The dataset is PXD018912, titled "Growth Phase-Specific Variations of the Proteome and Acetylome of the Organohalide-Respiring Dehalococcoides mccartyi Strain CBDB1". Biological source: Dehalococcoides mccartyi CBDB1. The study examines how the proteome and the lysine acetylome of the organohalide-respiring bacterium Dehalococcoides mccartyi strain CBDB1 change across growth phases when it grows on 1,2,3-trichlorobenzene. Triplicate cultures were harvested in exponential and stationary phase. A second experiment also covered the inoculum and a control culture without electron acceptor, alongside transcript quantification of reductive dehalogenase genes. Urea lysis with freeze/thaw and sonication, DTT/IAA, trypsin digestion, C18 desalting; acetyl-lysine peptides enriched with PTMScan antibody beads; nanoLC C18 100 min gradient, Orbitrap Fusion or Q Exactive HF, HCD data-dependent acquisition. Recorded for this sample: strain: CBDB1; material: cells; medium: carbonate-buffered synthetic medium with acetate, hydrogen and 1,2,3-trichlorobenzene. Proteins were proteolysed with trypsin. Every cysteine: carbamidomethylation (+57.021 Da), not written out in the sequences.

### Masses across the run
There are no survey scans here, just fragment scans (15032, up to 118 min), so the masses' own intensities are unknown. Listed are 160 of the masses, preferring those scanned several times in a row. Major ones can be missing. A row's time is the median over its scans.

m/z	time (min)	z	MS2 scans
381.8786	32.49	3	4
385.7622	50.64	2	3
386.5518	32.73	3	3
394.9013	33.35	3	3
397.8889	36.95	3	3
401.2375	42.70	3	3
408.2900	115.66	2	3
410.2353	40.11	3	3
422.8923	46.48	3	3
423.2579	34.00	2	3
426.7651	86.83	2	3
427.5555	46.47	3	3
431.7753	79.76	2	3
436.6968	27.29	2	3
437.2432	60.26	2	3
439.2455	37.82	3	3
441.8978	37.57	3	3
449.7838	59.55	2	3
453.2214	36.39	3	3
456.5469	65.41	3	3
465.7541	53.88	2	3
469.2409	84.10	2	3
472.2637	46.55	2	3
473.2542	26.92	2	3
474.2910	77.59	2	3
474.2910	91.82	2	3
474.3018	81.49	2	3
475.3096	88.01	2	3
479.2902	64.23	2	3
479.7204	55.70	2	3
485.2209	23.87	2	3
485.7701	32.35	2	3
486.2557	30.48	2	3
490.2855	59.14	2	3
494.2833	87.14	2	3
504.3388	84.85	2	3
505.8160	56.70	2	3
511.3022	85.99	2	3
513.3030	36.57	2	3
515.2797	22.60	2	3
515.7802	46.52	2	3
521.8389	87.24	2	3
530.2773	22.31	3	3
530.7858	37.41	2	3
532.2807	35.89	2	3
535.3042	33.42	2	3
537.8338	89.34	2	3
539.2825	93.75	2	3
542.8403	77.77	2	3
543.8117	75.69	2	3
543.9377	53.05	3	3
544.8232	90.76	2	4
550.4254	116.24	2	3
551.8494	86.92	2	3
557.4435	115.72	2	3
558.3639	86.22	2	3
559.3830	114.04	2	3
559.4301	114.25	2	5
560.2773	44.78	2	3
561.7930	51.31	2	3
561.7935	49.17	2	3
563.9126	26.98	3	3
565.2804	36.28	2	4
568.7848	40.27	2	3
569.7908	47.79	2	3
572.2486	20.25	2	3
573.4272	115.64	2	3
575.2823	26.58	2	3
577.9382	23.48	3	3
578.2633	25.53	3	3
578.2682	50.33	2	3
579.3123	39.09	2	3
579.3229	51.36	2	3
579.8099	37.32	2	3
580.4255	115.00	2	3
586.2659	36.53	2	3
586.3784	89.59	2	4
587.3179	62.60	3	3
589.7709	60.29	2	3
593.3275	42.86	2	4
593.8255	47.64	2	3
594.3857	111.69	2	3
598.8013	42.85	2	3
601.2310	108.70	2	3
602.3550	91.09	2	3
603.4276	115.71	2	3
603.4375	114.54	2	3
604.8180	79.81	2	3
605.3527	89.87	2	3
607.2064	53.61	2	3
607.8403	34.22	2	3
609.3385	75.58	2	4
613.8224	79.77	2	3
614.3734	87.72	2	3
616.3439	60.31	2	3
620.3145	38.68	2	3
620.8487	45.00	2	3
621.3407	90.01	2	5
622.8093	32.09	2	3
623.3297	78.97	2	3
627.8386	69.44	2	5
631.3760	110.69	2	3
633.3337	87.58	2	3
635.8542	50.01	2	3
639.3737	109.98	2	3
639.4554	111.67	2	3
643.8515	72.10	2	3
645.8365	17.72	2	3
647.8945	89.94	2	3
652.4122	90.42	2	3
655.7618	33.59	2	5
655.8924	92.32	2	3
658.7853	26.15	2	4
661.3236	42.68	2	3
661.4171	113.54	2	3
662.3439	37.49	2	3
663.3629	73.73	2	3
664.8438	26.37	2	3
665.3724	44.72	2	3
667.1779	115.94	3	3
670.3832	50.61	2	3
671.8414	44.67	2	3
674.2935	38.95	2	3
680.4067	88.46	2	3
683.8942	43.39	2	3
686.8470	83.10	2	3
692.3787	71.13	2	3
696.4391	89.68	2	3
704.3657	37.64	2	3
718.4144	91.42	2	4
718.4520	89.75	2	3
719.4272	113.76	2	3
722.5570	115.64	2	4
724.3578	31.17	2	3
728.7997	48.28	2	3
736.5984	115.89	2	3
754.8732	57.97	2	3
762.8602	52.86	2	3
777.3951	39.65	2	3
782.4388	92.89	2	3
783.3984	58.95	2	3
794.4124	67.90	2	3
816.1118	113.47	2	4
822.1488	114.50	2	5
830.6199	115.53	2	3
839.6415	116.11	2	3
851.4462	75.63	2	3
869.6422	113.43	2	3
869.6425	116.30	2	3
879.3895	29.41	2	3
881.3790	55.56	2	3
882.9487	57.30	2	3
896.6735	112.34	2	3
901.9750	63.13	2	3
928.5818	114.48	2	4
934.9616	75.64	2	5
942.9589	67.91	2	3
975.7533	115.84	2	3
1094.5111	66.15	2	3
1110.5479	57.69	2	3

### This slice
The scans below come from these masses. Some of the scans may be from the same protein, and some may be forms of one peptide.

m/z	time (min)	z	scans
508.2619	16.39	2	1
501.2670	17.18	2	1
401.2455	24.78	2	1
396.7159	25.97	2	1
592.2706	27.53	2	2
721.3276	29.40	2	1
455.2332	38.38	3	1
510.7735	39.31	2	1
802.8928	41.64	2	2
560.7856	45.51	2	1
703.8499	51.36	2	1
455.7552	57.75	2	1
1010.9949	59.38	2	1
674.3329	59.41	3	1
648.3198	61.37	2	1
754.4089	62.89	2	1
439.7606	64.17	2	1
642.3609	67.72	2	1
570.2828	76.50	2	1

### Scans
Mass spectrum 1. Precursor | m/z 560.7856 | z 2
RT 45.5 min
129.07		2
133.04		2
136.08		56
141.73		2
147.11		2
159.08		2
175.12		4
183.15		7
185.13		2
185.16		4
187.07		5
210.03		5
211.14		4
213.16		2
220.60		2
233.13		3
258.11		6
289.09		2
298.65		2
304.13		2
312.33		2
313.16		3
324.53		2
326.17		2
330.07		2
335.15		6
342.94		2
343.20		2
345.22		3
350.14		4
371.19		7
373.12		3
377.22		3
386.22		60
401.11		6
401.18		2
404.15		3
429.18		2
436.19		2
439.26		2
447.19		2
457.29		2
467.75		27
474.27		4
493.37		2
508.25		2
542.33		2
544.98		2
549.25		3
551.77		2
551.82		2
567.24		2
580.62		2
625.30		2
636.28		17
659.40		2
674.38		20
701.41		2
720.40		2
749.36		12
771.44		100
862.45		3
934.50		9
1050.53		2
Putative IDs:
#1 ADYPISEGIR | 99%
Protein: CTP synthase (pyrG, Q3ZYU1)
Explained peaks:
129.07		2 [?]
133.04		2 [?]
136.08		56 [immonium Y]
141.73		2 [?]
147.11		2 [?]
159.08		2 [a2]
175.12		4 [y1]
183.15		7 [int. PI-CO]
185.13		2 [?]
185.16		4 [?]
187.07		5 [b2]
210.03		5 [?]
211.14		4 [int. PI]
213.16		2 [?]
220.60		2 [?]
233.13		3 [?]
258.11		6 [?]
289.09		2 [?]
298.65		2 [?]
304.13		2 [?]
312.33		2 [?]
313.16		3 [?]
324.53		2 [?]
326.17		2 [?]
330.07		2 [?]
335.15		6 [?]
342.94		2 [?]
343.20		2 [?]
345.22		3 [y3]
350.14		4 [b3]
371.19		7 [?]
373.12		3 [?]
377.22		3 [y7-H2O^2]
386.22		60 [y7^2]
401.11		6 [?]
401.18		2 [?]
404.15		3 [?]
429.18		2 [?]
436.19		2 [?]
439.26		2 [?]
447.19		2 [b4]
457.29		2 [?]
467.75		27 [y8^2]
474.27		4 [y4]
493.37		2 [?]
508.25		2 [?]
542.33		2 [?]
544.98		2 [?]
549.25		3 [?]
551.77		2 [?]
551.82		2 [?]
567.24		2 [?]
580.62		2 [?]
625.30		2 [?]
636.28		17 [?]
659.40		2 [?]
674.38		20 [y6]
701.41		2 [?]
720.40		2 [?]
749.36		12 [?]
771.44		100 [y7]
862.45		3 [?]
934.50		9 [y8]
1050.53		2 [?]
Likely interfering peptide: GAELISVDCR, 2+, precursor 560.28. Ions: 129.07 is b2; 258.11 is b3; 335.15 is y2; 371.19 is b4; 549.25 is y4; 636.28 is y5; 749.36 is y6; 862.45 is y7

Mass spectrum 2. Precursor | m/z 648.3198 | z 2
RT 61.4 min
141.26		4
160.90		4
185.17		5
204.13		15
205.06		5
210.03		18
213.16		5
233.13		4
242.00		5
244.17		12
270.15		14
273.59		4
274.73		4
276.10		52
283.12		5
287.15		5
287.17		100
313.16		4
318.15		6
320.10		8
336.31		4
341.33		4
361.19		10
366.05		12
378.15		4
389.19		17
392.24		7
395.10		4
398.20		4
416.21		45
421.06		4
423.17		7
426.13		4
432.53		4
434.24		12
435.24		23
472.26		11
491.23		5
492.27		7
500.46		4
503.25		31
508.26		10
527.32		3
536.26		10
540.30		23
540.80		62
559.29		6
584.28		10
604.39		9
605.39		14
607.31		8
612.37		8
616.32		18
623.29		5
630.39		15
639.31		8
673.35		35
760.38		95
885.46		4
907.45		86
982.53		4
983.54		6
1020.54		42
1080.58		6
Putative IDs:
#1 AGM[Oxidation]LFSGLSPDGK | 99%
Protein: CTP synthase (pyrG, Q3ZYU1)
Explained peaks:
141.26		4 [?]
160.90		4 [?]
185.17		5 [?]
204.13		15 [y2]
205.06		5 [int. GM[Oxidation]]
210.03		18 [?]
213.16		5 [?]
233.13		4 [?]
242.00		5 [?]
244.17		12 [?]
270.15		14 [?]
273.59		4 [?]
274.73		4 [?]
276.10		52 [b3]
283.12		5 [?]
287.15		5 [?]
287.17		100 [?]
313.16		4 [?]
318.15		6 [int. GM[Oxidation]L]
320.10		8 [?]
336.31		4 [?]
341.33		4 [?]
361.19		10 [a4]
366.05		12 [?]
378.15		4 [?]
389.19		17 [b4]
392.24		7 [?]
395.10		4 [?]
398.20		4 [y4-H2O]
416.21		45 [y4]
421.06		4 [?]
423.17		7 [?]
426.13		4 [?]
432.53		4 [?]
434.24		12 [?]
435.24		23 [?]
472.26		11 [b5-CH4SO]
491.23		5 [?]
492.27		7 [?]
500.46		4 [?]
503.25		31 [y5]
508.26		10 [a5]
527.32		3 [?]
536.26		10 [b5]
540.30		23 [?]
540.80		62 [?]
559.29		6 [b6-CH4SO]
584.28		10 [?]
604.39		9 [?]
605.39		14 [?]
607.31		8 [?]
612.37		8 [?]
616.32		18 [precursor-CH4SO^2]
623.29		5 [b6]
630.39		15 [?]
639.31		8 [precursor-H2O^2]
673.35		35 [y7]
760.38		95 [y8]
885.46		4 [?]
907.45		86 [y9]
982.53		4 [?]
983.54		6 [?]
1020.54		42 [y10]
1080.58		6 [?]

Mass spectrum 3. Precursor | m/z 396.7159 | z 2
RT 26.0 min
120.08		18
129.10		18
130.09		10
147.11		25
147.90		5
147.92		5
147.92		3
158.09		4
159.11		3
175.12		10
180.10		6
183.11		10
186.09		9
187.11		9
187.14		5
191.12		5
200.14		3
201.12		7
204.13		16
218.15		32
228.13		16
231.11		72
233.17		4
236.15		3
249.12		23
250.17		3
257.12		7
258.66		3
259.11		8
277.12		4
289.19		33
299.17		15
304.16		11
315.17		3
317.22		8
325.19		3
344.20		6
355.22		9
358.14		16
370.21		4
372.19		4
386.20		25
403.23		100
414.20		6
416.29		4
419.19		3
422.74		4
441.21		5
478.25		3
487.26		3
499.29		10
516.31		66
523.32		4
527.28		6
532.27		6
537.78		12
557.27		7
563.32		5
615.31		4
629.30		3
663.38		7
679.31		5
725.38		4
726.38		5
Putative IDs:
#1 EFINAAK | 99%
Protein: CTP synthase (pyrG, Q3ZYU1)
Explained peaks:
120.08		18 [immonium F]
129.10		18 [y1-H2O]
130.09		10 [y1-NH3]
147.11		25 [y1]
147.90		5 [?]
147.92		5 [?]
147.92		3 [?]
158.09		4 [int. NA-CO]
159.11		3 [?]
175.12		10 [?]
180.10		6 [?]
183.11		10 [?]
186.09		9 [int. NA]
187.11		9 [?]
187.14		5 [?]
191.12		5 [?]
200.14		3 [y2-H2O]
201.12		7 [y2-NH3]
204.13		16 [?]
218.15		32 [y2]
228.13		16 [int. IN]
231.11		72 [?]
233.17		4 [?]
236.15		3 [?]
249.12		23 [a2]
250.17		3 [?]
257.12		7 [int. NAA]
258.66		3 [y5^2]
259.11		8 [b2-H2O]
277.12		4 [b2]
289.19		33 [y3]
299.17		15 [int. INA]
304.16		11 [?]
315.17		3 [?]
317.22		8 [?]
325.19		3 [?]
344.20		6 [?]
355.22		9 [?]
358.14		16 [?]
370.21		4 [int. INAA]
372.19		4 [b3-H2O]
386.20		25 [y4-NH3]
403.23		100 [y4]
414.20		6 [?]
416.29		4 [?]
419.19		3 [?]
422.74		4 [?]
441.21		5 [?]
478.25		3 [?]
487.26		3 [?]
499.29		10 [y5-NH3]
516.31		66 [y5]
523.32		4 [?]
527.28		6 [?]
532.27		6 [?]
537.78		12 [?]
557.27		7 [b5-H2O]
563.32		5 [?]
615.31		4 [?]
629.30		3 [?]
663.38		7 [y6]
679.31		5 [?]
725.38		4 [?]
726.38		5 [?]

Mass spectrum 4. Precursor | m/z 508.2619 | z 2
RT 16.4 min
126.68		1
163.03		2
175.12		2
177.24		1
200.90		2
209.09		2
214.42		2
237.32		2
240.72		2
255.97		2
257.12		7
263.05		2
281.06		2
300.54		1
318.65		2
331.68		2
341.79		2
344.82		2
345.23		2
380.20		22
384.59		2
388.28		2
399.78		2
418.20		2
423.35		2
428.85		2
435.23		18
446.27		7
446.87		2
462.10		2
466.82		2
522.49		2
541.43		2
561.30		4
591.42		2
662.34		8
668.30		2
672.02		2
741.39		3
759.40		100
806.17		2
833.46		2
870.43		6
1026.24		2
Putative IDs:
#1 GAQPTDTVAR | 99%
Protein: Small ribosomal subunit protein bS16 (rpsP, Q3ZWY8)
Explained peaks:
126.68		1 [?]
163.03		2 [?]
175.12		2 [y1]
177.24		1 [?]
200.90		2 [?]
209.09		2 [?]
214.42		2 [?]
237.32		2 [?]
240.72		2 [?]
255.97		2 [?]
257.12		7 [b3]
263.05		2 [?]
281.06		2 [?]
300.54		1 [?]
318.65		2 [?]
331.68		2 [y6^2]
341.79		2 [?]
344.82		2 [?]
345.23		2 [y3]
380.20		22 [y7^2]
384.59		2 [?]
388.28		2 [?]
399.78		2 [?]
418.20		2 [?]
423.35		2 [?]
428.85		2 [?]
435.23		18 [y8-H2O^2]
446.27		7 [y4]
446.87		2 [?]
462.10		2 [?]
466.82		2 [?]
522.49		2 [?]
541.43		2 [?]
561.30		4 [y5]
591.42		2 [?]
662.34		8 [y6]
668.30		2 [?]
672.02		2 [?]
741.39		3 [y7-H2O]
759.40		100 [y7]
806.17		2 [?]
833.46		2 [?]
870.43		6 [y8-NH3]
1026.24		2 [?]

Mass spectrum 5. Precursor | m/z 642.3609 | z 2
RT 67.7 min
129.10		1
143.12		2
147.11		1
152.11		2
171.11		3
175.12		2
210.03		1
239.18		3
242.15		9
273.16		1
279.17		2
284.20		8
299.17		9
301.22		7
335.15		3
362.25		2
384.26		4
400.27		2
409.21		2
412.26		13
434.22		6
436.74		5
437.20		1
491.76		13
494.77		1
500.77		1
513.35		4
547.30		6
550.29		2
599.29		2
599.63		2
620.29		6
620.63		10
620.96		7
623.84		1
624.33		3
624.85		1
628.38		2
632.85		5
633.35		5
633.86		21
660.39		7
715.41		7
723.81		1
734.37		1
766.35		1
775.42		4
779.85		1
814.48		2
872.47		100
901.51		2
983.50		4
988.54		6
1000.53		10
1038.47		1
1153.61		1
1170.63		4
Putative IDs:
#1 IGIQPDIIVCR | 99%
Protein: CTP synthase (pyrG, Q3ZYU1)
Explained peaks:
129.10		1 [?]
143.12		2 [a2]
147.11		1 [?]
152.11		2 [?]
171.11		3 [b2]
175.12		2 [y1]
210.03		1 [?]
239.18		3 [?]
242.15		9 [int. IQ]
273.16		1 [?]
279.17		2 [?]
284.20		8 [b3]
299.17		9 [int. GIQ]
301.22		7 [?]
335.15		3 [y2]
362.25		2 [?]
384.26		4 [a4]
400.27		2 [?]
409.21		2 [?]
412.26		13 [b4]
434.22		6 [y3]
436.74		5 [y7^2]
437.20		1 [?]
491.76		13 [y8-H2O^2]
494.77		1 [?]
500.77		1 [y8^2]
513.35		4 [?]
547.30		6 [y4]
550.29		2 [?]
599.29		2 [?]
599.63		2 [?]
620.29		6 [?]
620.63		10 [?]
620.96		7 [?]
623.84		1 [?]
624.33		3 [b6]
624.85		1 [?]
628.38		2 [?]
632.85		5 [?]
633.35		5 [precursor-H2O^2]
633.86		21 [?]
660.39		7 [y5]
715.41		7 [?]
723.81		1 [?]
734.37		1 [?]
766.35		1 [?]
775.42		4 [y6]
779.85		1 [?]
814.48		2 [?]
872.47		100 [y7]
901.51		2 [?]
983.50		4 [y8-NH3]
988.54		6 [?]
1000.53		10 [y8]
1038.47		1 [?]
1153.61		1 [y10-NH3]
1170.63		4 [y10]

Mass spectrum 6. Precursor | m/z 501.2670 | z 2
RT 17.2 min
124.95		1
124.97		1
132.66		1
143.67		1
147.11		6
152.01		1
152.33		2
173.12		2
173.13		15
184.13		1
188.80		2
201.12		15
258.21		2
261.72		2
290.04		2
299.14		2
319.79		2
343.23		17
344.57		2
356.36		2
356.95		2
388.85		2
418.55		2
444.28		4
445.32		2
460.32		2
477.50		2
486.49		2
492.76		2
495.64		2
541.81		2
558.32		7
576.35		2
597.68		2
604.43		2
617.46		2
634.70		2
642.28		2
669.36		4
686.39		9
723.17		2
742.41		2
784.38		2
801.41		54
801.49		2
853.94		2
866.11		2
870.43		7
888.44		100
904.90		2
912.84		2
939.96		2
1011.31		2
Putative IDs:
#1 ISDQNTPVK | 99%
Protein: Tyrosine--tRNA ligase (tyrS, Q3ZX03)
Explained peaks:
124.95		1 [?]
124.97		1 [?]
132.66		1 [?]
143.67		1 [?]
147.11		6 [y1]
152.01		1 [?]
152.33		2 [?]
173.12		2 [?]
173.13		15 [a2]
184.13		1 [?]
188.80		2 [?]
201.12		15 [b2]
258.21		2 [?]
261.72		2 [?]
290.04		2 [?]
299.14		2 [?]
319.79		2 [?]
343.23		17 [y3]
344.57		2 [?]
356.36		2 [?]
356.95		2 [?]
388.85		2 [?]
418.55		2 [?]
444.28		4 [y4]
445.32		2 [?]
460.32		2 [?]
477.50		2 [?]
486.49		2 [?]
492.76		2 [?]
495.64		2 [?]
541.81		2 [?]
558.32		7 [y5]
576.35		2 [?]
597.68		2 [?]
604.43		2 [?]
617.46		2 [?]
634.70		2 [?]
642.28		2 [b6-NH3]
669.36		4 [y6-NH3]
686.39		9 [y6]
723.17		2 [?]
742.41		2 [?]
784.38		2 [y7-NH3]
801.41		54 [y7]
801.49		2 [?]
853.94		2 [?]
866.11		2 [?]
870.43		7 [y8-H2O]
888.44		100 [y8]
904.90		2 [?]
912.84		2 [?]
939.96		2 [?]
1011.31		2 [?]

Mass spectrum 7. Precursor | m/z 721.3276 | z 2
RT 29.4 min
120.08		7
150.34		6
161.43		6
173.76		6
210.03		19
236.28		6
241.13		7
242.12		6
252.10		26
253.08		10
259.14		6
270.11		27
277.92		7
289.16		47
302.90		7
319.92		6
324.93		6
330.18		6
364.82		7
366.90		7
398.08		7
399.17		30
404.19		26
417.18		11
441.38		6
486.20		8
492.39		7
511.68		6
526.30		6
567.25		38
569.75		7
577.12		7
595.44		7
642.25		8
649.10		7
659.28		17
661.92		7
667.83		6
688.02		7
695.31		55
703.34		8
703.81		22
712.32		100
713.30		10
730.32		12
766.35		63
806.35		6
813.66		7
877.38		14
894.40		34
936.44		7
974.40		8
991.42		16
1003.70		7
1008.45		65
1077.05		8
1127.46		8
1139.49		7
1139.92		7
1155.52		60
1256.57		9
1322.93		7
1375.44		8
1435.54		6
Putative IDs: unidentified

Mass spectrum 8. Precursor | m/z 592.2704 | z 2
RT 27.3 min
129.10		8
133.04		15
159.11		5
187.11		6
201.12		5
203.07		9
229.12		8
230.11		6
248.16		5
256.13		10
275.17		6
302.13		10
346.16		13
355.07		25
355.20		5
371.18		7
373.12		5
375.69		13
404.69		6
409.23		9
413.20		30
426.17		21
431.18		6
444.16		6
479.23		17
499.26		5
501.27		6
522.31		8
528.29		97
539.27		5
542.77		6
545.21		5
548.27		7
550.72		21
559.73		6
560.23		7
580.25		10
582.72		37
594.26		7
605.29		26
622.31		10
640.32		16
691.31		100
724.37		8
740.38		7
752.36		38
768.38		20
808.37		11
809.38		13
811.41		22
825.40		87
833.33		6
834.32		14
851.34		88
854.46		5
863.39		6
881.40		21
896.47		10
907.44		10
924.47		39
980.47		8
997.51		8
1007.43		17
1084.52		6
Putative IDs:
#1 SDVEFGGTDQK via the M+1 peak | 90%
Protein: Tyrosine--tRNA ligase (tyrS, Q3ZX03)
Explained peaks:
129.10		8 [y1-H2O]
133.04		15 [?]
159.11		5 [?]
187.11		6 [?]
201.12		5 [?]
203.07		9 [b2]
229.12		8 [?]
230.11		6 [?]
248.16		5 [?]
256.13		10 [?]
275.17		6 [y2]
302.13		10 [b3]
346.16		13 [?]
355.07		25 [?]
355.20		5 [?]
371.18		7 [?]
373.12		5 [?]
375.69		13 [?]
404.69		6 [?]
409.23		9 [?]
413.20		30 [?]
426.17		21 [?]
431.18		6 [b4]
444.16		6 [?]
479.23		17 [?]
499.26		5 [?]
501.27		6 [?]
522.31		8 [?]
528.29		97 [?]
539.27		5 [?]
542.77		6 [?]
545.21		5 [?]
548.27		7 [y5]
550.72		21 [?]
559.73		6 [?]
560.23		7 [b5-H2O]
580.25		10 [?]
582.72		37 [?]
594.26		7 [?]
605.29		26 [y6]
622.31		10 [?]
640.32		16 [?]
691.31		100 [?]
724.37		8 [?]
740.38		7 [?]
752.36		38 [y7]
768.38		20 [?]
808.37		11 [?]
809.38		13 [?]
811.41		22 [?]
825.40		87 [?]
833.33		6 [?]
834.32		14 [?]
851.34		88 [?]
854.46		5 [?]
863.39		6 [y8-H2O]
881.40		21 [y8]
896.47		10 [?]
907.44		10 [?]
924.47		39 [?]
980.47		8 [y9]
997.51		8 [?]
1007.43		17 [?]
1084.52		6 [?]

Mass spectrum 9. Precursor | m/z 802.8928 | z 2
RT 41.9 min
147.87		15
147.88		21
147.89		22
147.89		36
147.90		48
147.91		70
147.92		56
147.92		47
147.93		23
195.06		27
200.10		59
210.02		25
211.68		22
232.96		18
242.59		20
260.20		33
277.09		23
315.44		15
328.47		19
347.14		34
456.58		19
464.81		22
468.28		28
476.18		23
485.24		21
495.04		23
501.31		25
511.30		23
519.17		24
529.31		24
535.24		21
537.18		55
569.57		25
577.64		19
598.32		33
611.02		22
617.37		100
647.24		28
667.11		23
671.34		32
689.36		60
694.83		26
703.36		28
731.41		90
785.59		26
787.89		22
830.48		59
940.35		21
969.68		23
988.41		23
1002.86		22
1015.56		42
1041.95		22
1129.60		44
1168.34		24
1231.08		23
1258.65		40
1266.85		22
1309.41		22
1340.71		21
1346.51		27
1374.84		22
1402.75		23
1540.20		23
Putative IDs:
#1 AQM[Oxidation]ENGQVNPM[Oxidation]ILK | 99%
Protein: Tyrosine--tRNA ligase (tyrS, Q3ZX03)
Explained peaks:
147.87		15 [?]
147.88		21 [?]
147.89		22 [?]
147.89		36 [?]
147.90		48 [?]
147.91		70 [?]
147.92		56 [?]
147.92		47 [?]
147.93		23 [?]
195.06		27 [?]
200.10		59 [b2]
210.02		25 [?]
211.68		22 [?]
232.96		18 [?]
242.59		20 [?]
260.20		33 [y2]
277.09		23 [?]
315.44		15 [?]
328.47		19 [?]
347.14		34 [b3]
456.58		19 [?]
464.81		22 [?]
468.28		28 [?]
476.18		23 [b4]
485.24		21 [?]
495.04		23 [?]
501.31		25 [?]
511.30		23 [?]
519.17		24 [?]
529.31		24 [?]
535.24		21 [?]
537.18		55 [?]
569.57		25 [?]
577.64		19 [?]
598.32		33 [?]
611.02		22 [?]
617.37		100 [y5]
647.24		28 [b6]
667.11		23 [?]
671.34		32 [?]
689.36		60 [?]
694.83		26 [y12-NH3^2]
703.36		28 [?]
731.41		90 [y6]
785.59		26 [?]
787.89		22 [?]
830.48		59 [y7]
940.35		21 [?]
969.68		23 [?]
988.41		23 [b9]
1002.86		22 [?]
1015.56		42 [y9]
1041.95		22 [?]
1129.60		44 [y10]
1168.34		24 [?]
1231.08		23 [?]
1258.65		40 [y11]
1266.85		22 [?]
1309.41		22 [?]
1340.71		21 [?]
1346.51		27 [?]
1374.84		22 [?]
1402.75		23 [?]
1540.20		23 [?]

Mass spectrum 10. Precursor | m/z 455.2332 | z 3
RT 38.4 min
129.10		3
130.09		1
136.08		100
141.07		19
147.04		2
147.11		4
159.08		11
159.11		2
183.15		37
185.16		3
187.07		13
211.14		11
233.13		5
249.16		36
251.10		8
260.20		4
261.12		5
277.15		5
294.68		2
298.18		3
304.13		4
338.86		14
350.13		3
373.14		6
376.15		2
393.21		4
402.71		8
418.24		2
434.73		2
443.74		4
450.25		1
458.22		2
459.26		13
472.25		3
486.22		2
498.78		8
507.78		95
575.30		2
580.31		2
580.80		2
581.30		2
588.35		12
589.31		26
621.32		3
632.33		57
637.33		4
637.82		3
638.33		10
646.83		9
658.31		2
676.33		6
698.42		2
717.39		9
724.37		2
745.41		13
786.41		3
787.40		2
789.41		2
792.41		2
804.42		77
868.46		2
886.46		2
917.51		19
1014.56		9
Compared with scan 1, the neutral mass is about 243.12 Da heavier. Shared peaks include scan 1's b2 and b3. Moved by the same mass: scan 1's y1 to 418.24 (y3 here), y3 to 588.35 (y5 here), y4 to 717.39 (y6 here), y6 to 917.51 (y8 here), y7 to 1014.56 (y9 here).
Putative IDs:
#1 ADYPISEGIRDK | 99%
Protein: CTP synthase (pyrG, Q3ZYU1)
Explained peaks:
129.10		3 [y1-H2O]
130.09		1 [y1-NH3]
136.08		100 [immonium Y]
141.07		19 [?]
147.04		2 [?]
147.11		4 [y1]
159.08		11 [a2]
159.11		2 [?]
183.15		37 [int. PI-CO]
185.16		3 [?]
187.07		13 [b2]
211.14		11 [int. PI]
233.13		5 [int. YP-CO]
249.16		36 [?]
251.10		8 [?]
260.20		4 [?]
261.12		5 [int. YP]
277.15		5 [?]
294.68		2 [y5^2]
298.18		3 [int. PIS]
304.13		4 [?]
338.86		14 [y9^3]
350.13		3 [b3]
373.14		6 [?]
376.15		2 [int. DYP]
393.21		4 [y10^3]
402.71		8 [y7^2]
418.24		2 [y3]
434.73		2 [?]
443.74		4 [?]
450.25		1 [y8-H2O^2]
458.22		2 [?]
459.26		13 [y8^2]
472.25		3 [?]
486.22		2 [?]
498.78		8 [y9-H2O^2]
507.78		95 [y9^2]
575.30		2 [?]
580.31		2 [y10-H2O^2]
580.80		2 [y10-NH3^2]
581.30		2 [?]
588.35		12 [y5]
589.31		26 [y10^2]
621.32		3 [?]
632.33		57 [?]
637.33		4 [?]
637.82		3 [y11-H2O^2]
638.33		10 [?]
646.83		9 [y11^2]
658.31		2 [?]
676.33		6 [?]
698.42		2 [?]
717.39		9 [y6]
724.37		2 [?]
745.41		13 [?]
786.41		3 [y7-H2O]
787.40		2 [y7-NH3]
789.41		2 [?]
792.41		2 [?]
804.42		77 [y7]
868.46		2 [?]
886.46		2 [?]
917.51		19 [y8]
1014.56		9 [y9]

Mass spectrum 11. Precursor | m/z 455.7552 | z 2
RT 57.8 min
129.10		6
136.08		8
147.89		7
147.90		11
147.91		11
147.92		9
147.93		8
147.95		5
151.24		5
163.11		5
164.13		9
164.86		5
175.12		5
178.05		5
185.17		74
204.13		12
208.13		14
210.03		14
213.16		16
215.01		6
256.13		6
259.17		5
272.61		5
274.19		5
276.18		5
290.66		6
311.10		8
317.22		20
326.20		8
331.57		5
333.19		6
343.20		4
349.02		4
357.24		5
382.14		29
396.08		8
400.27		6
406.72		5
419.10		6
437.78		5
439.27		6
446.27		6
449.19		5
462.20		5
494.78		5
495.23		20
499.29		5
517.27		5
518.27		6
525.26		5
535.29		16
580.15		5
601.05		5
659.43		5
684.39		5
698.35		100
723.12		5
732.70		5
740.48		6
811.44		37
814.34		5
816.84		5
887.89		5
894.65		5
Putative IDs:
#1 VLYW[Dioxidation]IGK | 90%
Protein: Small ribosomal subunit protein bS16 (rpsP, Q3ZWY8)
Explained peaks:
129.10		6 [y1-H2O]
136.08		8 [immonium Y]
147.89		7 [?]
147.90		11 [?]
147.91		11 [?]
147.92		9 [?]
147.93		8 [?]
147.95		5 [?]
151.24		5 [?]
163.11		5 [?]
164.13		9 [?]
164.86		5 [?]
175.12		5 [?]
178.05		5 [?]
185.17		74 [a2]
204.13		12 [y2]
208.13		14 [?]
210.03		14 [?]
213.16		16 [b2]
215.01		6 [?]
256.13		6 [?]
259.17		5 [?]
272.61		5 [?]
274.19		5 [?]
276.18		5 [?]
290.66		6 [?]
311.10		8 [?]
317.22		20 [y3]
326.20		8 [?]
331.57		5 [?]
333.19		6 [?]
343.20		4 [?]
349.02		4 [?]
357.24		5 [?]
382.14		29 [int. YW[Dioxidation]]
396.08		8 [?]
400.27		6 [?]
406.72		5 [?]
419.10		6 [?]
437.78		5 [?]
439.27		6 [?]
446.27		6 [?]
449.19		5 [?]
462.20		5 [?]
494.78		5 [?]
495.23		20 [int. LYW[Dioxidation]]
499.29		5 [?]
517.27		5 [y4-H2O]
518.27		6 [y4-NH3]
525.26		5 [?]
535.29		16 [y4]
580.15		5 [?]
601.05		5 [?]
659.43		5 [?]
684.39		5 [?]
698.35		100 [y5]
723.12		5 [?]
732.70		5 [?]
740.48		6 [?]
811.44		37 [y6]
814.34		5 [?]
816.84		5 [?]
887.89		5 [?]
894.65		5 [?]

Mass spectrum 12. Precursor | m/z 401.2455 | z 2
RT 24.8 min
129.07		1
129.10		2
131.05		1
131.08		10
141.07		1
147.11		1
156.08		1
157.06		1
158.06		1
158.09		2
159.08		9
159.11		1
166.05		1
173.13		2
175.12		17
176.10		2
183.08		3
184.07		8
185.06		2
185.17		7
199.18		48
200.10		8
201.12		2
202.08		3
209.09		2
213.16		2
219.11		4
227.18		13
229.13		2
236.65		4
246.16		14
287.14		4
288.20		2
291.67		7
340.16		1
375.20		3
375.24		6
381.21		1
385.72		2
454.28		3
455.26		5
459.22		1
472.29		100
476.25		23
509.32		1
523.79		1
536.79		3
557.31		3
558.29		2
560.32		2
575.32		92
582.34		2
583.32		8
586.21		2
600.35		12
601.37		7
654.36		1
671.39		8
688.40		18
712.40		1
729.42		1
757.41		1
Putative IDs:
#1 IIVTEAR | 98%
Protein: Small ribosomal subunit protein bS16 (rpsP, Q3ZWY8)
Explained peaks:
129.07		1 [?]
129.10		2 [?]
131.05		1 [?]
131.08		10 [?]
141.07		1 [?]
147.11		1 [?]
156.08		1 [?]
157.06		1 [?]
158.06		1 [?]
158.09		2 [y1-NH3]
159.08		9 [?]
159.11		1 [?]
166.05		1 [?]
173.13		2 [int. VT-CO]
175.12		17 [y1]
176.10		2 [?]
183.08		3 [?]
184.07		8 [?]
185.06		2 [?]
185.17		7 [int. IV-CO]
199.18		48 [a2]
200.10		8 [?]
201.12		2 [int. VT]
202.08		3 [?]
209.09		2 [?]
213.16		2 [int. IV]
219.11		4 [?]
227.18		13 [b2]
229.13		2 [y2-NH3]
236.65		4 [?]
246.16		14 [y2]
287.14		4 [?]
288.20		2 [?]
291.67		7 [?]
340.16		1 [?]
375.20		3 [y3]
375.24		6 [?]
381.21		1 [?]
385.72		2 [?]
454.28		3 [?]
455.26		5 [?]
459.22		1 [y4-NH3]
472.29		100 [?]
476.25		23 [y4]
509.32		1 [?]
523.79		1 [?]
536.79		3 [?]
557.31		3 [y5-H2O]
558.29		2 [y5-NH3]
560.32		2 [?]
575.32		92 [y5]
582.34		2 [?]
583.32		8 [?]
586.21		2 [?]
600.35		12 [?]
601.37		7 [?]
654.36		1 [?]
671.39		8 [?]
688.40		18 [y6]
712.40		1 [?]
729.42		1 [?]
757.41		1 [?]

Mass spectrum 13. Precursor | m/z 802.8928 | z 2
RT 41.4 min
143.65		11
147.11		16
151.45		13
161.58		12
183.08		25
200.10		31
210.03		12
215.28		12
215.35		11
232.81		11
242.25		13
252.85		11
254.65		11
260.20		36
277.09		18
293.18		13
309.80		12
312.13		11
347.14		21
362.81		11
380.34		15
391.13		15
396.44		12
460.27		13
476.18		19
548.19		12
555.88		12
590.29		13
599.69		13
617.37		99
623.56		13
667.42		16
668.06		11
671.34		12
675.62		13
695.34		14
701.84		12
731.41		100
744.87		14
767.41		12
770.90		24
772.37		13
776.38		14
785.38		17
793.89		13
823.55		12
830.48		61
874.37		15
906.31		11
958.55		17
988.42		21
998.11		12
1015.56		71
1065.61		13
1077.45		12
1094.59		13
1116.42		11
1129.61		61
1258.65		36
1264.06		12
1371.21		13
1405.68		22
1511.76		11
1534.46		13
The same precursor as scan 9. The peaks in common include scan 9's b9, y2, y5, y6, y7, y9, y10 and y11.
Putative IDs:
#1 AQM[Oxidation]ENGQVNPM[Oxidation]ILK | 99%
Protein: Tyrosine--tRNA ligase (tyrS, Q3ZX03)
Explained peaks:
143.65		11 [?]
147.11		16 [y1]
151.45		13 [?]
161.58		12 [?]
183.08		25 [b2-NH3]
200.10		31 [b2]
210.03		12 [?]
215.28		12 [?]
215.35		11 [?]
232.81		11 [?]
242.25		13 [?]
252.85		11 [?]
254.65		11 [?]
260.20		36 [y2]
277.09		18 [int. M[Oxidation]E]
293.18		13 [?]
309.80		12 [?]
312.13		11 [?]
347.14		21 [b3]
362.81		11 [?]
380.34		15 [?]
391.13		15 [int. M[Oxidation]EN]
396.44		12 [?]
460.27		13 [?]
476.18		19 [b4]
548.19		12 [?]
555.88		12 [?]
590.29		13 [?]
599.69		13 [?]
617.37		99 [y5]
623.56		13 [?]
667.42		16 [y6-CH4SO]
668.06		11 [?]
671.34		12 [?]
675.62		13 [?]
695.34		14 [?]
701.84		12 [?]
731.41		100 [y6]
744.87		14 [?]
767.41		12 [?]
770.90		24 [precursor-CH4SO^2]
772.37		13 [?]
776.38		14 [?]
785.38		17 [?]
793.89		13 [precursor-H2O^2]
823.55		12 [?]
830.48		61 [y7]
874.37		15 [b8]
906.31		11 [?]
958.55		17 [y8]
988.42		21 [b9]
998.11		12 [?]
1015.56		71 [y9]
1065.61		13 [y10-CH4SO]
1077.45		12 [?]
1094.59		13 [?]
1116.42		11 [?]
1129.61		61 [y10]
1258.65		36 [y11]
1264.06		12 [?]
1371.21		13 [?]
1405.68		22 [y12]
1511.76		11 [?]
1534.46		13 [?]

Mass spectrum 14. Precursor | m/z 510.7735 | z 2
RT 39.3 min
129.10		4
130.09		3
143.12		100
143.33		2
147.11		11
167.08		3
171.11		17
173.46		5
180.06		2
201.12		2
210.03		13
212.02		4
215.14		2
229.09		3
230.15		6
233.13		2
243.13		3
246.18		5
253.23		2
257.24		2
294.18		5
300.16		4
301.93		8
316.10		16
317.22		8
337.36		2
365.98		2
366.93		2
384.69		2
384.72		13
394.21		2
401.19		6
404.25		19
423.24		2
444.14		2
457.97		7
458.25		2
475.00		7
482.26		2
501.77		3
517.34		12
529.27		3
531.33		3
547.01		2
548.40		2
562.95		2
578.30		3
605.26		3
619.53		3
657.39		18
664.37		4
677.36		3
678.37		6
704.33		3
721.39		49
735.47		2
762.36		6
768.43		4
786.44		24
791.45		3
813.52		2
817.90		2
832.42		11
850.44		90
Putative IDs:
#1 GIEGM[Oxidation]ISAVK | 99%
Protein: CTP synthase (pyrG, Q3ZYU1)
Explained peaks:
129.10		4 [y1-H2O]
130.09		3 [y1-NH3]
143.12		100 [a2]
143.33		2 [?]
147.11		11 [y1]
167.08		3 [?]
171.11		17 [b2]
173.46		5 [?]
180.06		2 [?]
201.12		2 [int. IS]
210.03		13 [?]
212.02		4 [?]
215.14		2 [int. IE-CO]
229.09		3 [?]
230.15		6 [?]
233.13		2 [?]
243.13		3 [int. IE]
246.18		5 [y2]
253.23		2 [?]
257.24		2 [?]
294.18		5 [?]
300.16		4 [b3]
301.93		8 [?]
316.10		16 [?]
317.22		8 [y3]
337.36		2 [?]
365.98		2 [?]
366.93		2 [?]
384.69		2 [?]
384.72		13 [?]
394.21		2 [?]
401.19		6 [?]
404.25		19 [y4]
423.24		2 [?]
444.14		2 [?]
457.97		7 [?]
458.25		2 [?]
475.00		7 [?]
482.26		2 [y9^2]
501.77		3 [precursor-H2O^2]
517.34		12 [y5]
529.27		3 [?]
531.33		3 [?]
547.01		2 [?]
548.40		2 [?]
562.95		2 [?]
578.30		3 [?]
605.26		3 [?]
619.53		3 [?]
657.39		18 [y7-CH4SO]
664.37		4 [y6]
677.36		3 [?]
678.37		6 [?]
704.33		3 [b7]
721.39		49 [y7]
735.47		2 [?]
762.36		6 [?]
768.43		4 [?]
786.44		24 [y8-CH4SO]
791.45		3 [?]
813.52		2 [?]
817.90		2 [?]
832.42		11 [y8-H2O]
850.44		90 [y8]

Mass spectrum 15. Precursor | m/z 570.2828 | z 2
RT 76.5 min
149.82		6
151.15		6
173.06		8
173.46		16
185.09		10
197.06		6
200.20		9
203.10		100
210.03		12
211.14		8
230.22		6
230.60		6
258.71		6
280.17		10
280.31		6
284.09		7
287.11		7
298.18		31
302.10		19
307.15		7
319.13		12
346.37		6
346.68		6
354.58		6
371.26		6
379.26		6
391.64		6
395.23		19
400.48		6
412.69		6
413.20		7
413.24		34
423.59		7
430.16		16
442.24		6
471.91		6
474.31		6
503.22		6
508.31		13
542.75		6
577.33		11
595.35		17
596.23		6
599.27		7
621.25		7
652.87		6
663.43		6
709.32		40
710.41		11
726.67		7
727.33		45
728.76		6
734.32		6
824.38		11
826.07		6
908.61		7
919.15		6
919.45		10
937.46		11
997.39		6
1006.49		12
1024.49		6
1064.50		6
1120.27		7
Putative IDs:
#1 DGEQPSLPLSP | 99%
Protein: CTP synthase (pyrG, Q3ZYU1)
Explained peaks:
149.82		6 [?]
151.15		6 [?]
173.06		8 [b2]
173.46		16 [?]
185.09		10 [y2-H2O]
197.06		6 [?]
200.20		9 [?]
203.10		100 [y2]
210.03		12 [?]
211.14		8 [int. LP]
230.22		6 [?]
230.60		6 [?]
258.71		6 [?]
280.17		10 [?]
280.31		6 [?]
284.09		7 [b3-H2O]
287.11		7 [?]
298.18		31 [y3-H2O]
302.10		19 [b3]
307.15		7 [?]
319.13		12 [?]
346.37		6 [?]
346.68		6 [?]
354.58		6 [?]
371.26		6 [?]
379.26		6 [?]
391.64		6 [?]
395.23		19 [y4-H2O]
400.48		6 [?]
412.69		6 [?]
413.20		7 [?]
413.24		34 [y4]
423.59		7 [?]
430.16		16 [b4]
442.24		6 [?]
471.91		6 [?]
474.31		6 [?]
503.22		6 [?]
508.31		13 [y5-H2O]
542.75		6 [?]
577.33		11 [?]
595.35		17 [y6-H2O]
596.23		6 [b6-H2O]
599.27		7 [?]
621.25		7 [?]
652.87		6 [?]
663.43		6 [?]
709.32		40 [b7-H2O]
710.41		11 [y7]
726.67		7 [?]
727.33		45 [b7]
728.76		6 [?]
734.32		6 [?]
824.38		11 [b8]
826.07		6 [?]
908.61		7 [?]
919.15		6 [?]
919.45		10 [b9-H2O]
937.46		11 [b9]
997.39		6 [?]
1006.49		12 [b10-H2O]
1024.49		6 [b10]
1064.50		6 [?]
1120.27		7 [?]

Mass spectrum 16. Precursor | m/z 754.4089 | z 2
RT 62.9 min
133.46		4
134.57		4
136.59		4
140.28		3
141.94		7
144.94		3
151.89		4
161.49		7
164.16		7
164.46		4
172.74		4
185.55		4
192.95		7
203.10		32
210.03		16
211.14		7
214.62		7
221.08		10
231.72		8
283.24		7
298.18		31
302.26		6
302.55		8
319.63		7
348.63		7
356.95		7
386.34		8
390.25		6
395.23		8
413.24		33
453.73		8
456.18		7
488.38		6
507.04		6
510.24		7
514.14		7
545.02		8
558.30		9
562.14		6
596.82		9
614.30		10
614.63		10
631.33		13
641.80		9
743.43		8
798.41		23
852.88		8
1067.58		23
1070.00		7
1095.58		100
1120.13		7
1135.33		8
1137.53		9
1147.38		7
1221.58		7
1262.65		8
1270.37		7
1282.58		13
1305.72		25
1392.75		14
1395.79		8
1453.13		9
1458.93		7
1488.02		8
Relative to scan 15, the neutral mass is about 368.25 Da heavier. The peaks in common include that scan's y2 and y4. Moved by the same mass: scan 15's b4 to 798.41 (b7 here), b7 to 1095.58 (b10 here), b9 to 1305.72 (b12 here), b10 to 1392.75 (b13 here).
Putative IDs:
#1 VIRDGEQPSLPLSP | 85%
Protein: CTP synthase (pyrG, Q3ZYU1)
Explained peaks:
133.46		4 [?]
134.57		4 [?]
136.59		4 [?]
140.28		3 [?]
141.94		7 [?]
144.94		3 [?]
151.89		4 [?]
161.49		7 [?]
164.16		7 [?]
164.46		4 [?]
172.74		4 [?]
185.55		4 [?]
192.95		7 [?]
203.10		32 [y2]
210.03		16 [?]
211.14		7 [?]
214.62		7 [?]
221.08		10 [?]
231.72		8 [?]
283.24		7 [?]
298.18		31 [y3-H2O]
302.26		6 [?]
302.55		8 [?]
319.63		7 [?]
348.63		7 [?]
356.95		7 [?]
386.34		8 [?]
390.25		6 [?]
395.23		8 [y4-H2O]
413.24		33 [y4]
453.73		8 [?]
456.18		7 [?]
488.38		6 [?]
507.04		6 [?]
510.24		7 [?]
514.14		7 [?]
545.02		8 [?]
558.30		9 [?]
562.14		6 [?]
596.82		9 [b11^2]
614.30		10 [?]
614.63		10 [?]
631.33		13 [?]
641.80		9 [?]
743.43		8 [?]
798.41		23 [b7]
852.88		8 [?]
1067.58		23 [a10]
1070.00		7 [?]
1095.58		100 [b10]
1120.13		7 [?]
1135.33		8 [?]
1137.53		9 [?]
1147.38		7 [?]
1221.58		7 [?]
1262.65		8 [?]
1270.37		7 [?]
1282.58		13 [?]
1305.72		25 [b12]
1392.75		14 [b13]
1395.79		8 [?]
1453.13		9 [?]
1458.93		7 [?]
1488.02		8 [?]

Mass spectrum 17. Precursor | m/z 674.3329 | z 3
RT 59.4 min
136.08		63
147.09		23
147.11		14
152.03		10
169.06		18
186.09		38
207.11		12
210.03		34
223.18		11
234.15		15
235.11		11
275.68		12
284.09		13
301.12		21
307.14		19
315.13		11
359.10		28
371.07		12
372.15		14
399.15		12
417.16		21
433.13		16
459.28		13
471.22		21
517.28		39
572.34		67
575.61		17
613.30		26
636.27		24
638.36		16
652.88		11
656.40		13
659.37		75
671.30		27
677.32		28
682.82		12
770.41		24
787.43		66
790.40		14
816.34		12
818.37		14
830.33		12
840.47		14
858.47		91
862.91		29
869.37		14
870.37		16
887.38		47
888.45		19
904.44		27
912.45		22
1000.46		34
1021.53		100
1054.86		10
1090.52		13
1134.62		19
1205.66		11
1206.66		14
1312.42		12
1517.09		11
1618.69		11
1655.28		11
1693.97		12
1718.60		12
Putative IDs:
#1 GQDAVSEEAIYAQSPQLSK | 99%
Protein: Uncharacterized protein (cbdbA267, A0A916NXY6)
Explained peaks:
136.08		63 [immonium Y]
147.09		23 [?]
147.11		14 [y1]
152.03		10 [?]
169.06		18 [b2-NH3]
186.09		38 [b2]
207.11		12 [int. YA-CO]
210.03		34 [?]
223.18		11 [?]
234.15		15 [y2]
235.11		11 [int. YA]
275.68		12 [?]
284.09		13 [b3-NH3]
301.12		21 [b3]
307.14		19 [?]
315.13		11 [int. QDA]
359.10		28 [?]
371.07		12 [?]
372.15		14 [b4]
399.15		12 [?]
417.16		21 [int. SEEA]
433.13		16 [?]
459.28		13 [?]
471.22		21 [b5]
517.28		39 [?]
572.34		67 [y5]
575.61		17 [?]
613.30		26 [?]
636.27		24 [?]
638.36		16 [?]
652.88		11 [?]
656.40		13 [?]
659.37		75 [y6]
671.30		27 [?]
677.32		28 [?]
682.82		12 [?]
770.41		24 [y7-NH3]
787.43		66 [y7]
790.40		14 [?]
816.34		12 [b8]
818.37		14 [?]
830.33		12 [?]
840.47		14 [?]
858.47		91 [y8]
862.91		29 [?]
869.37		14 [b9-H2O]
870.37		16 [?]
887.38		47 [b9]
888.45		19 [?]
904.44		27 [?]
912.45		22 [?]
1000.46		34 [b10]
1021.53		100 [y9]
1054.86		10 [?]
1090.52		13 [?]
1134.62		19 [y10]
1205.66		11 [y11]
1206.66		14 [y11 iso1]
1312.42		12 [?]
1517.09		11 [?]
1618.69		11 [?]
1655.28		11 [?]
1693.97		12 [?]
1718.60		12 [?]

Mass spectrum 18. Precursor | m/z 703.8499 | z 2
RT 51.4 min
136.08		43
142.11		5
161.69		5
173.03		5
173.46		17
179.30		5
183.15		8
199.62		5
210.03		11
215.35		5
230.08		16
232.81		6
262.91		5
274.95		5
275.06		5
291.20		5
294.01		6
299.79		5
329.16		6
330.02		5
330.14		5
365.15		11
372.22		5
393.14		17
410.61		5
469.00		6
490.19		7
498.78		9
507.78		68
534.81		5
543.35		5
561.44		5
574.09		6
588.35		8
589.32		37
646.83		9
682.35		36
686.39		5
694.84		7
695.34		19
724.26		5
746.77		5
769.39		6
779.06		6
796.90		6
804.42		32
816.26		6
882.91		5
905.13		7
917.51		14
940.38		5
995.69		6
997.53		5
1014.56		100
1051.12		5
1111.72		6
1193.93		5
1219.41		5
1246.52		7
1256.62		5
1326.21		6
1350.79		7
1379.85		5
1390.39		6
Relative to scan 10, the neutral mass is about 43.01 Da heavier. Shared peaks include that scan's y5, y7, y8, y9, y9^2, y10^2 and y11^2. Shifted by that mass: that scan's b2 to 230.08, b3 to 393.14.
Putative IDs:
#1 [Carbamyl]-ADYPISEGIRDK | 80%
Protein: CTP synthase (pyrG, Q3ZYU1), if the peptide is right
Explained peaks:
136.08		43 [immonium Y]
142.11		5 [?]
161.69		5 [?]
173.03		5 [?]
173.46		17 [?]
179.30		5 [?]
183.15		8 [?]
199.62		5 [?]
210.03		11 [?]
215.35		5 [?]
230.08		16 [b2]
232.81		6 [?]
262.91		5 [?]
274.95		5 [?]
275.06		5 [?]
291.20		5 [?]
294.01		6 [?]
299.79		5 [?]
329.16		6 [?]
330.02		5 [?]
330.14		5 [?]
365.15		11 [a3]
372.22		5 [?]
393.14		17 [b3]
410.61		5 [?]
469.00		6 [?]
490.19		7 [b4]
498.78		9 [y9-H2O^2]
507.78		68 [y9^2]
534.81		5 [?]
543.35		5 [?]
561.44		5 [?]
574.09		6 [?]
588.35		8 [y5]
589.32		37 [y10^2]
646.83		9 [y11^2]
682.35		36 [?]
686.39		5 [?]
694.84		7 [precursor-H2O^2]
695.34		19 [precursor-NH3^2]
724.26		5 [?]
746.77		5 [?]
769.39		6 [?]
779.06		6 [?]
796.90		6 [?]
804.42		32 [y7]
816.26		6 [?]
882.91		5 [?]
905.13		7 [?]
917.51		14 [y8]
940.38		5 [?]
995.69		6 [?]
997.53		5 [y9-NH3]
1014.56		100 [y9]
1051.12		5 [?]
1111.72		6 [?]
1193.93		5 [?]
1219.41		5 [?]
1246.52		7 [?]
1256.62		5 [?]
1326.21		6 [?]
1350.79		7 [?]
1379.85		5 [?]
1390.39		6 [?]

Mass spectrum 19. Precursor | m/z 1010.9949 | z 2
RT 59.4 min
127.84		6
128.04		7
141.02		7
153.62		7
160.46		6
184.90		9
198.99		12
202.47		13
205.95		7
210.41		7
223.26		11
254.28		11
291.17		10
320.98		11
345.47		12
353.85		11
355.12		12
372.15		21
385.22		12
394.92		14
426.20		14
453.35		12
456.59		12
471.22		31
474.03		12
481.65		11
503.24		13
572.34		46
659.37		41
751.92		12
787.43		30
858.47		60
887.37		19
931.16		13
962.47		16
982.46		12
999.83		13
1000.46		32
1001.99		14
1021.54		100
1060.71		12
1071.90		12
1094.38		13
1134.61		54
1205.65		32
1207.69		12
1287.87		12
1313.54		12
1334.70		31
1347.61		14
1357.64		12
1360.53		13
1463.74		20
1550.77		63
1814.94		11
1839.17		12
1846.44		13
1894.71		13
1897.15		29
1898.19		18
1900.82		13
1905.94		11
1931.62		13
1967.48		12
The same neutral mass as scan 17, in a different charge state and at about the same time. The peaks in common include scan 17's b10, y5, y6, y7, y8, y9, y10 and y11.
Putative IDs:
#1 GQDAVSEEAIYAQSPQLSK | 99%
Protein: Uncharacterized protein (cbdbA267, A0A916NXY6)
Explained peaks:
127.84		6 [?]
128.04		7 [?]
141.02		7 [?]
153.62		7 [?]
160.46		6 [?]
184.90		9 [?]
198.99		12 [?]
202.47		13 [?]
205.95		7 [?]
210.41		7 [?]
223.26		11 [?]
254.28		11 [?]
291.17		10 [?]
320.98		11 [?]
345.47		12 [?]
353.85		11 [?]
355.12		12 [b4-NH3]
372.15		21 [b4]
385.22		12 [?]
394.92		14 [?]
426.20		14 [?]
453.35		12 [?]
456.59		12 [?]
471.22		31 [b5]
474.03		12 [?]
481.65		11 [?]
503.24		13 [?]
572.34		46 [y5]
659.37		41 [y6]
751.92		12 [?]
787.43		30 [y7]
858.47		60 [y8]
887.37		19 [b9]
931.16		13 [?]
962.47		16 [?]
982.46		12 [b10-H2O]
999.83		13 [?]
1000.46		32 [b10]
1001.99		14 [precursor-H2O^2]
1021.54		100 [y9]
1060.71		12 [?]
1071.90		12 [?]
1094.38		13 [?]
1134.61		54 [y10]
1205.65		32 [y11]
1207.69		12 [?]
1287.87		12 [?]
1313.54		12 [?]
1334.70		31 [y12]
1347.61		14 [?]
1357.64		12 [?]
1360.53		13 [?]
1463.74		20 [y13]
1550.77		63 [y14]
1814.94		11 [?]
1839.17		12 [?]
1846.44		13 [?]
1894.71		13 [?]
1897.15		29 [?]
1898.19		18 [?]
1900.82		13 [?]
1905.94		11 [?]
1931.62		13 [?]
1967.48		12 [?]

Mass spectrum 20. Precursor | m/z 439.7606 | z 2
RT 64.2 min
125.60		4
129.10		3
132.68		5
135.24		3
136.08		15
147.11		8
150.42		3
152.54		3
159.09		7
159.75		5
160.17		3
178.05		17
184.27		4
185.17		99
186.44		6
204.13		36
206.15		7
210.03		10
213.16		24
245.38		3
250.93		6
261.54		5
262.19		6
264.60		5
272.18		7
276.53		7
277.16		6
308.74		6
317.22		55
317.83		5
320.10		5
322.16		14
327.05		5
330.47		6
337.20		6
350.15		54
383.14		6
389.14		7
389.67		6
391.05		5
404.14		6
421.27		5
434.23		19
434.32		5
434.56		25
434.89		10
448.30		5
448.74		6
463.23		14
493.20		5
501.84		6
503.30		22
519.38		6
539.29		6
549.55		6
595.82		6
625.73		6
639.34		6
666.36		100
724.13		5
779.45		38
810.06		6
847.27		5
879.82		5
Against scan 11, the neutral mass is about 31.99 Da lighter. Recurring here: that scan's b2, y2 and y3. Moved by the same mass: scan 11's y4 to 503.30, y5 to 666.36, y6 to 779.45.
Putative IDs:
#1 VLYWIGK | 99%
Protein: Small ribosomal subunit protein bS16 (rpsP, Q3ZWY8)
Explained peaks:
125.60		4 [?]
129.10		3 [y1-H2O]
132.68		5 [?]
135.24		3 [?]
136.08		15 [immonium Y]
147.11		8 [y1]
150.42		3 [?]
152.54		3 [?]
159.09		7 [immonium W]
159.75		5 [?]
160.17		3 [?]
178.05		17 [?]
184.27		4 [?]
185.17		99 [a2]
186.44		6 [?]
204.13		36 [y2]
206.15		7 [?]
210.03		10 [?]
213.16		24 [b2]
245.38		3 [?]
250.93		6 [?]
261.54		5 [?]
262.19		6 [?]
264.60		5 [?]
272.18		7 [?]
276.53		7 [?]
277.16		6 [int. LY]
308.74		6 [?]
317.22		55 [y3]
317.83		5 [?]
320.10		5 [?]
322.16		14 [int. YW-CO]
327.05		5 [?]
330.47		6 [?]
337.20		6 [?]
350.15		54 [int. YW]
383.14		6 [?]
389.14		7 [?]
389.67		6 [?]
391.05		5 [?]
404.14		6 [?]
421.27		5 [?]
434.23		19 [?]
434.32		5 [?]
434.56		25 [?]
434.89		10 [?]
448.30		5 [?]
448.74		6 [?]
463.23		14 [int. LYW]
493.20		5 [?]
501.84		6 [?]
503.30		22 [y4]
519.38		6 [?]
539.29		6 [?]
549.55		6 [?]
595.82		6 [?]
625.73		6 [?]
639.34		6 [?]
666.36		100 [y5]
724.13		5 [?]
779.45		38 [y6]
810.06		6 [?]
847.27		5 [?]
879.82		5 [?]

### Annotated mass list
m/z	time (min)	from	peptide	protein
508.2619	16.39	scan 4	GAQPTDTVAR	rpsP
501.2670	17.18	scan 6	ISDQNTPVK	tyrS
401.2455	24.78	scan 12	IIVTEAR	rpsP
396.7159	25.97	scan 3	EFINAAK	pyrG
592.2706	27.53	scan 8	SDVEFGGTDQK via the M+1 peak	tyrS
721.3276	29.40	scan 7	unknown	-
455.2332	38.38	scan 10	ADYPISEGIRDK	pyrG
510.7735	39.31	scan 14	GIEGM[Oxidation]ISAVK	pyrG
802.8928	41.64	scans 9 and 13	AQM[Oxidation]ENGQVNPM[Oxidation]ILK	tyrS
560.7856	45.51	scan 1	ADYPISEGIR	pyrG
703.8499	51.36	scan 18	[Carbamyl]-ADYPISEGIRDK (uncertain)	pyrG, if the peptide is right
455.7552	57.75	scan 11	VLYW[Dioxidation]IGK	rpsP
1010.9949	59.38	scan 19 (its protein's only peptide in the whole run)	GQDAVSEEAIYAQSPQLSK	cbdbA267 (rests on one peptide)
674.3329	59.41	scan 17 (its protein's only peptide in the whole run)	GQDAVSEEAIYAQSPQLSK	cbdbA267 (rests on one peptide)
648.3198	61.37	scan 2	AGM[Oxidation]LFSGLSPDGK	pyrG
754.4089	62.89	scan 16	VIRDGEQPSLPLSP	pyrG
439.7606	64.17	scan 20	VLYWIGK	rpsP
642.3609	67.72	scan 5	IGIQPDIIVCR	pyrG
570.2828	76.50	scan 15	DGEQPSLPLSP	pyrG

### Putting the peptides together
- Scans 1, 2, 3, 5, 10, 14, 15 and 16: 8 peptides of CTP synthase (pyrG, Q3ZYU1). These scans cover residues 202-224, 359-368, 476-488, 523-529 and 531-544 of its 544 residues. Scan 18 may belong here too.
- Scans 4, 11, 12 and 20: 3 peptides of Small ribosomal subunit protein bS16 (rpsP, Q3ZWY8). These scans cover residues 19-25 and 55-71 of its 82 residues.
- Scans 6, 8, 9 and 13: 3 peptides of Tyrosine--tRNA ligase (tyrS, Q3ZX03). These scans cover residues 183-193, 277-290 and 372-380 of its 396 residues.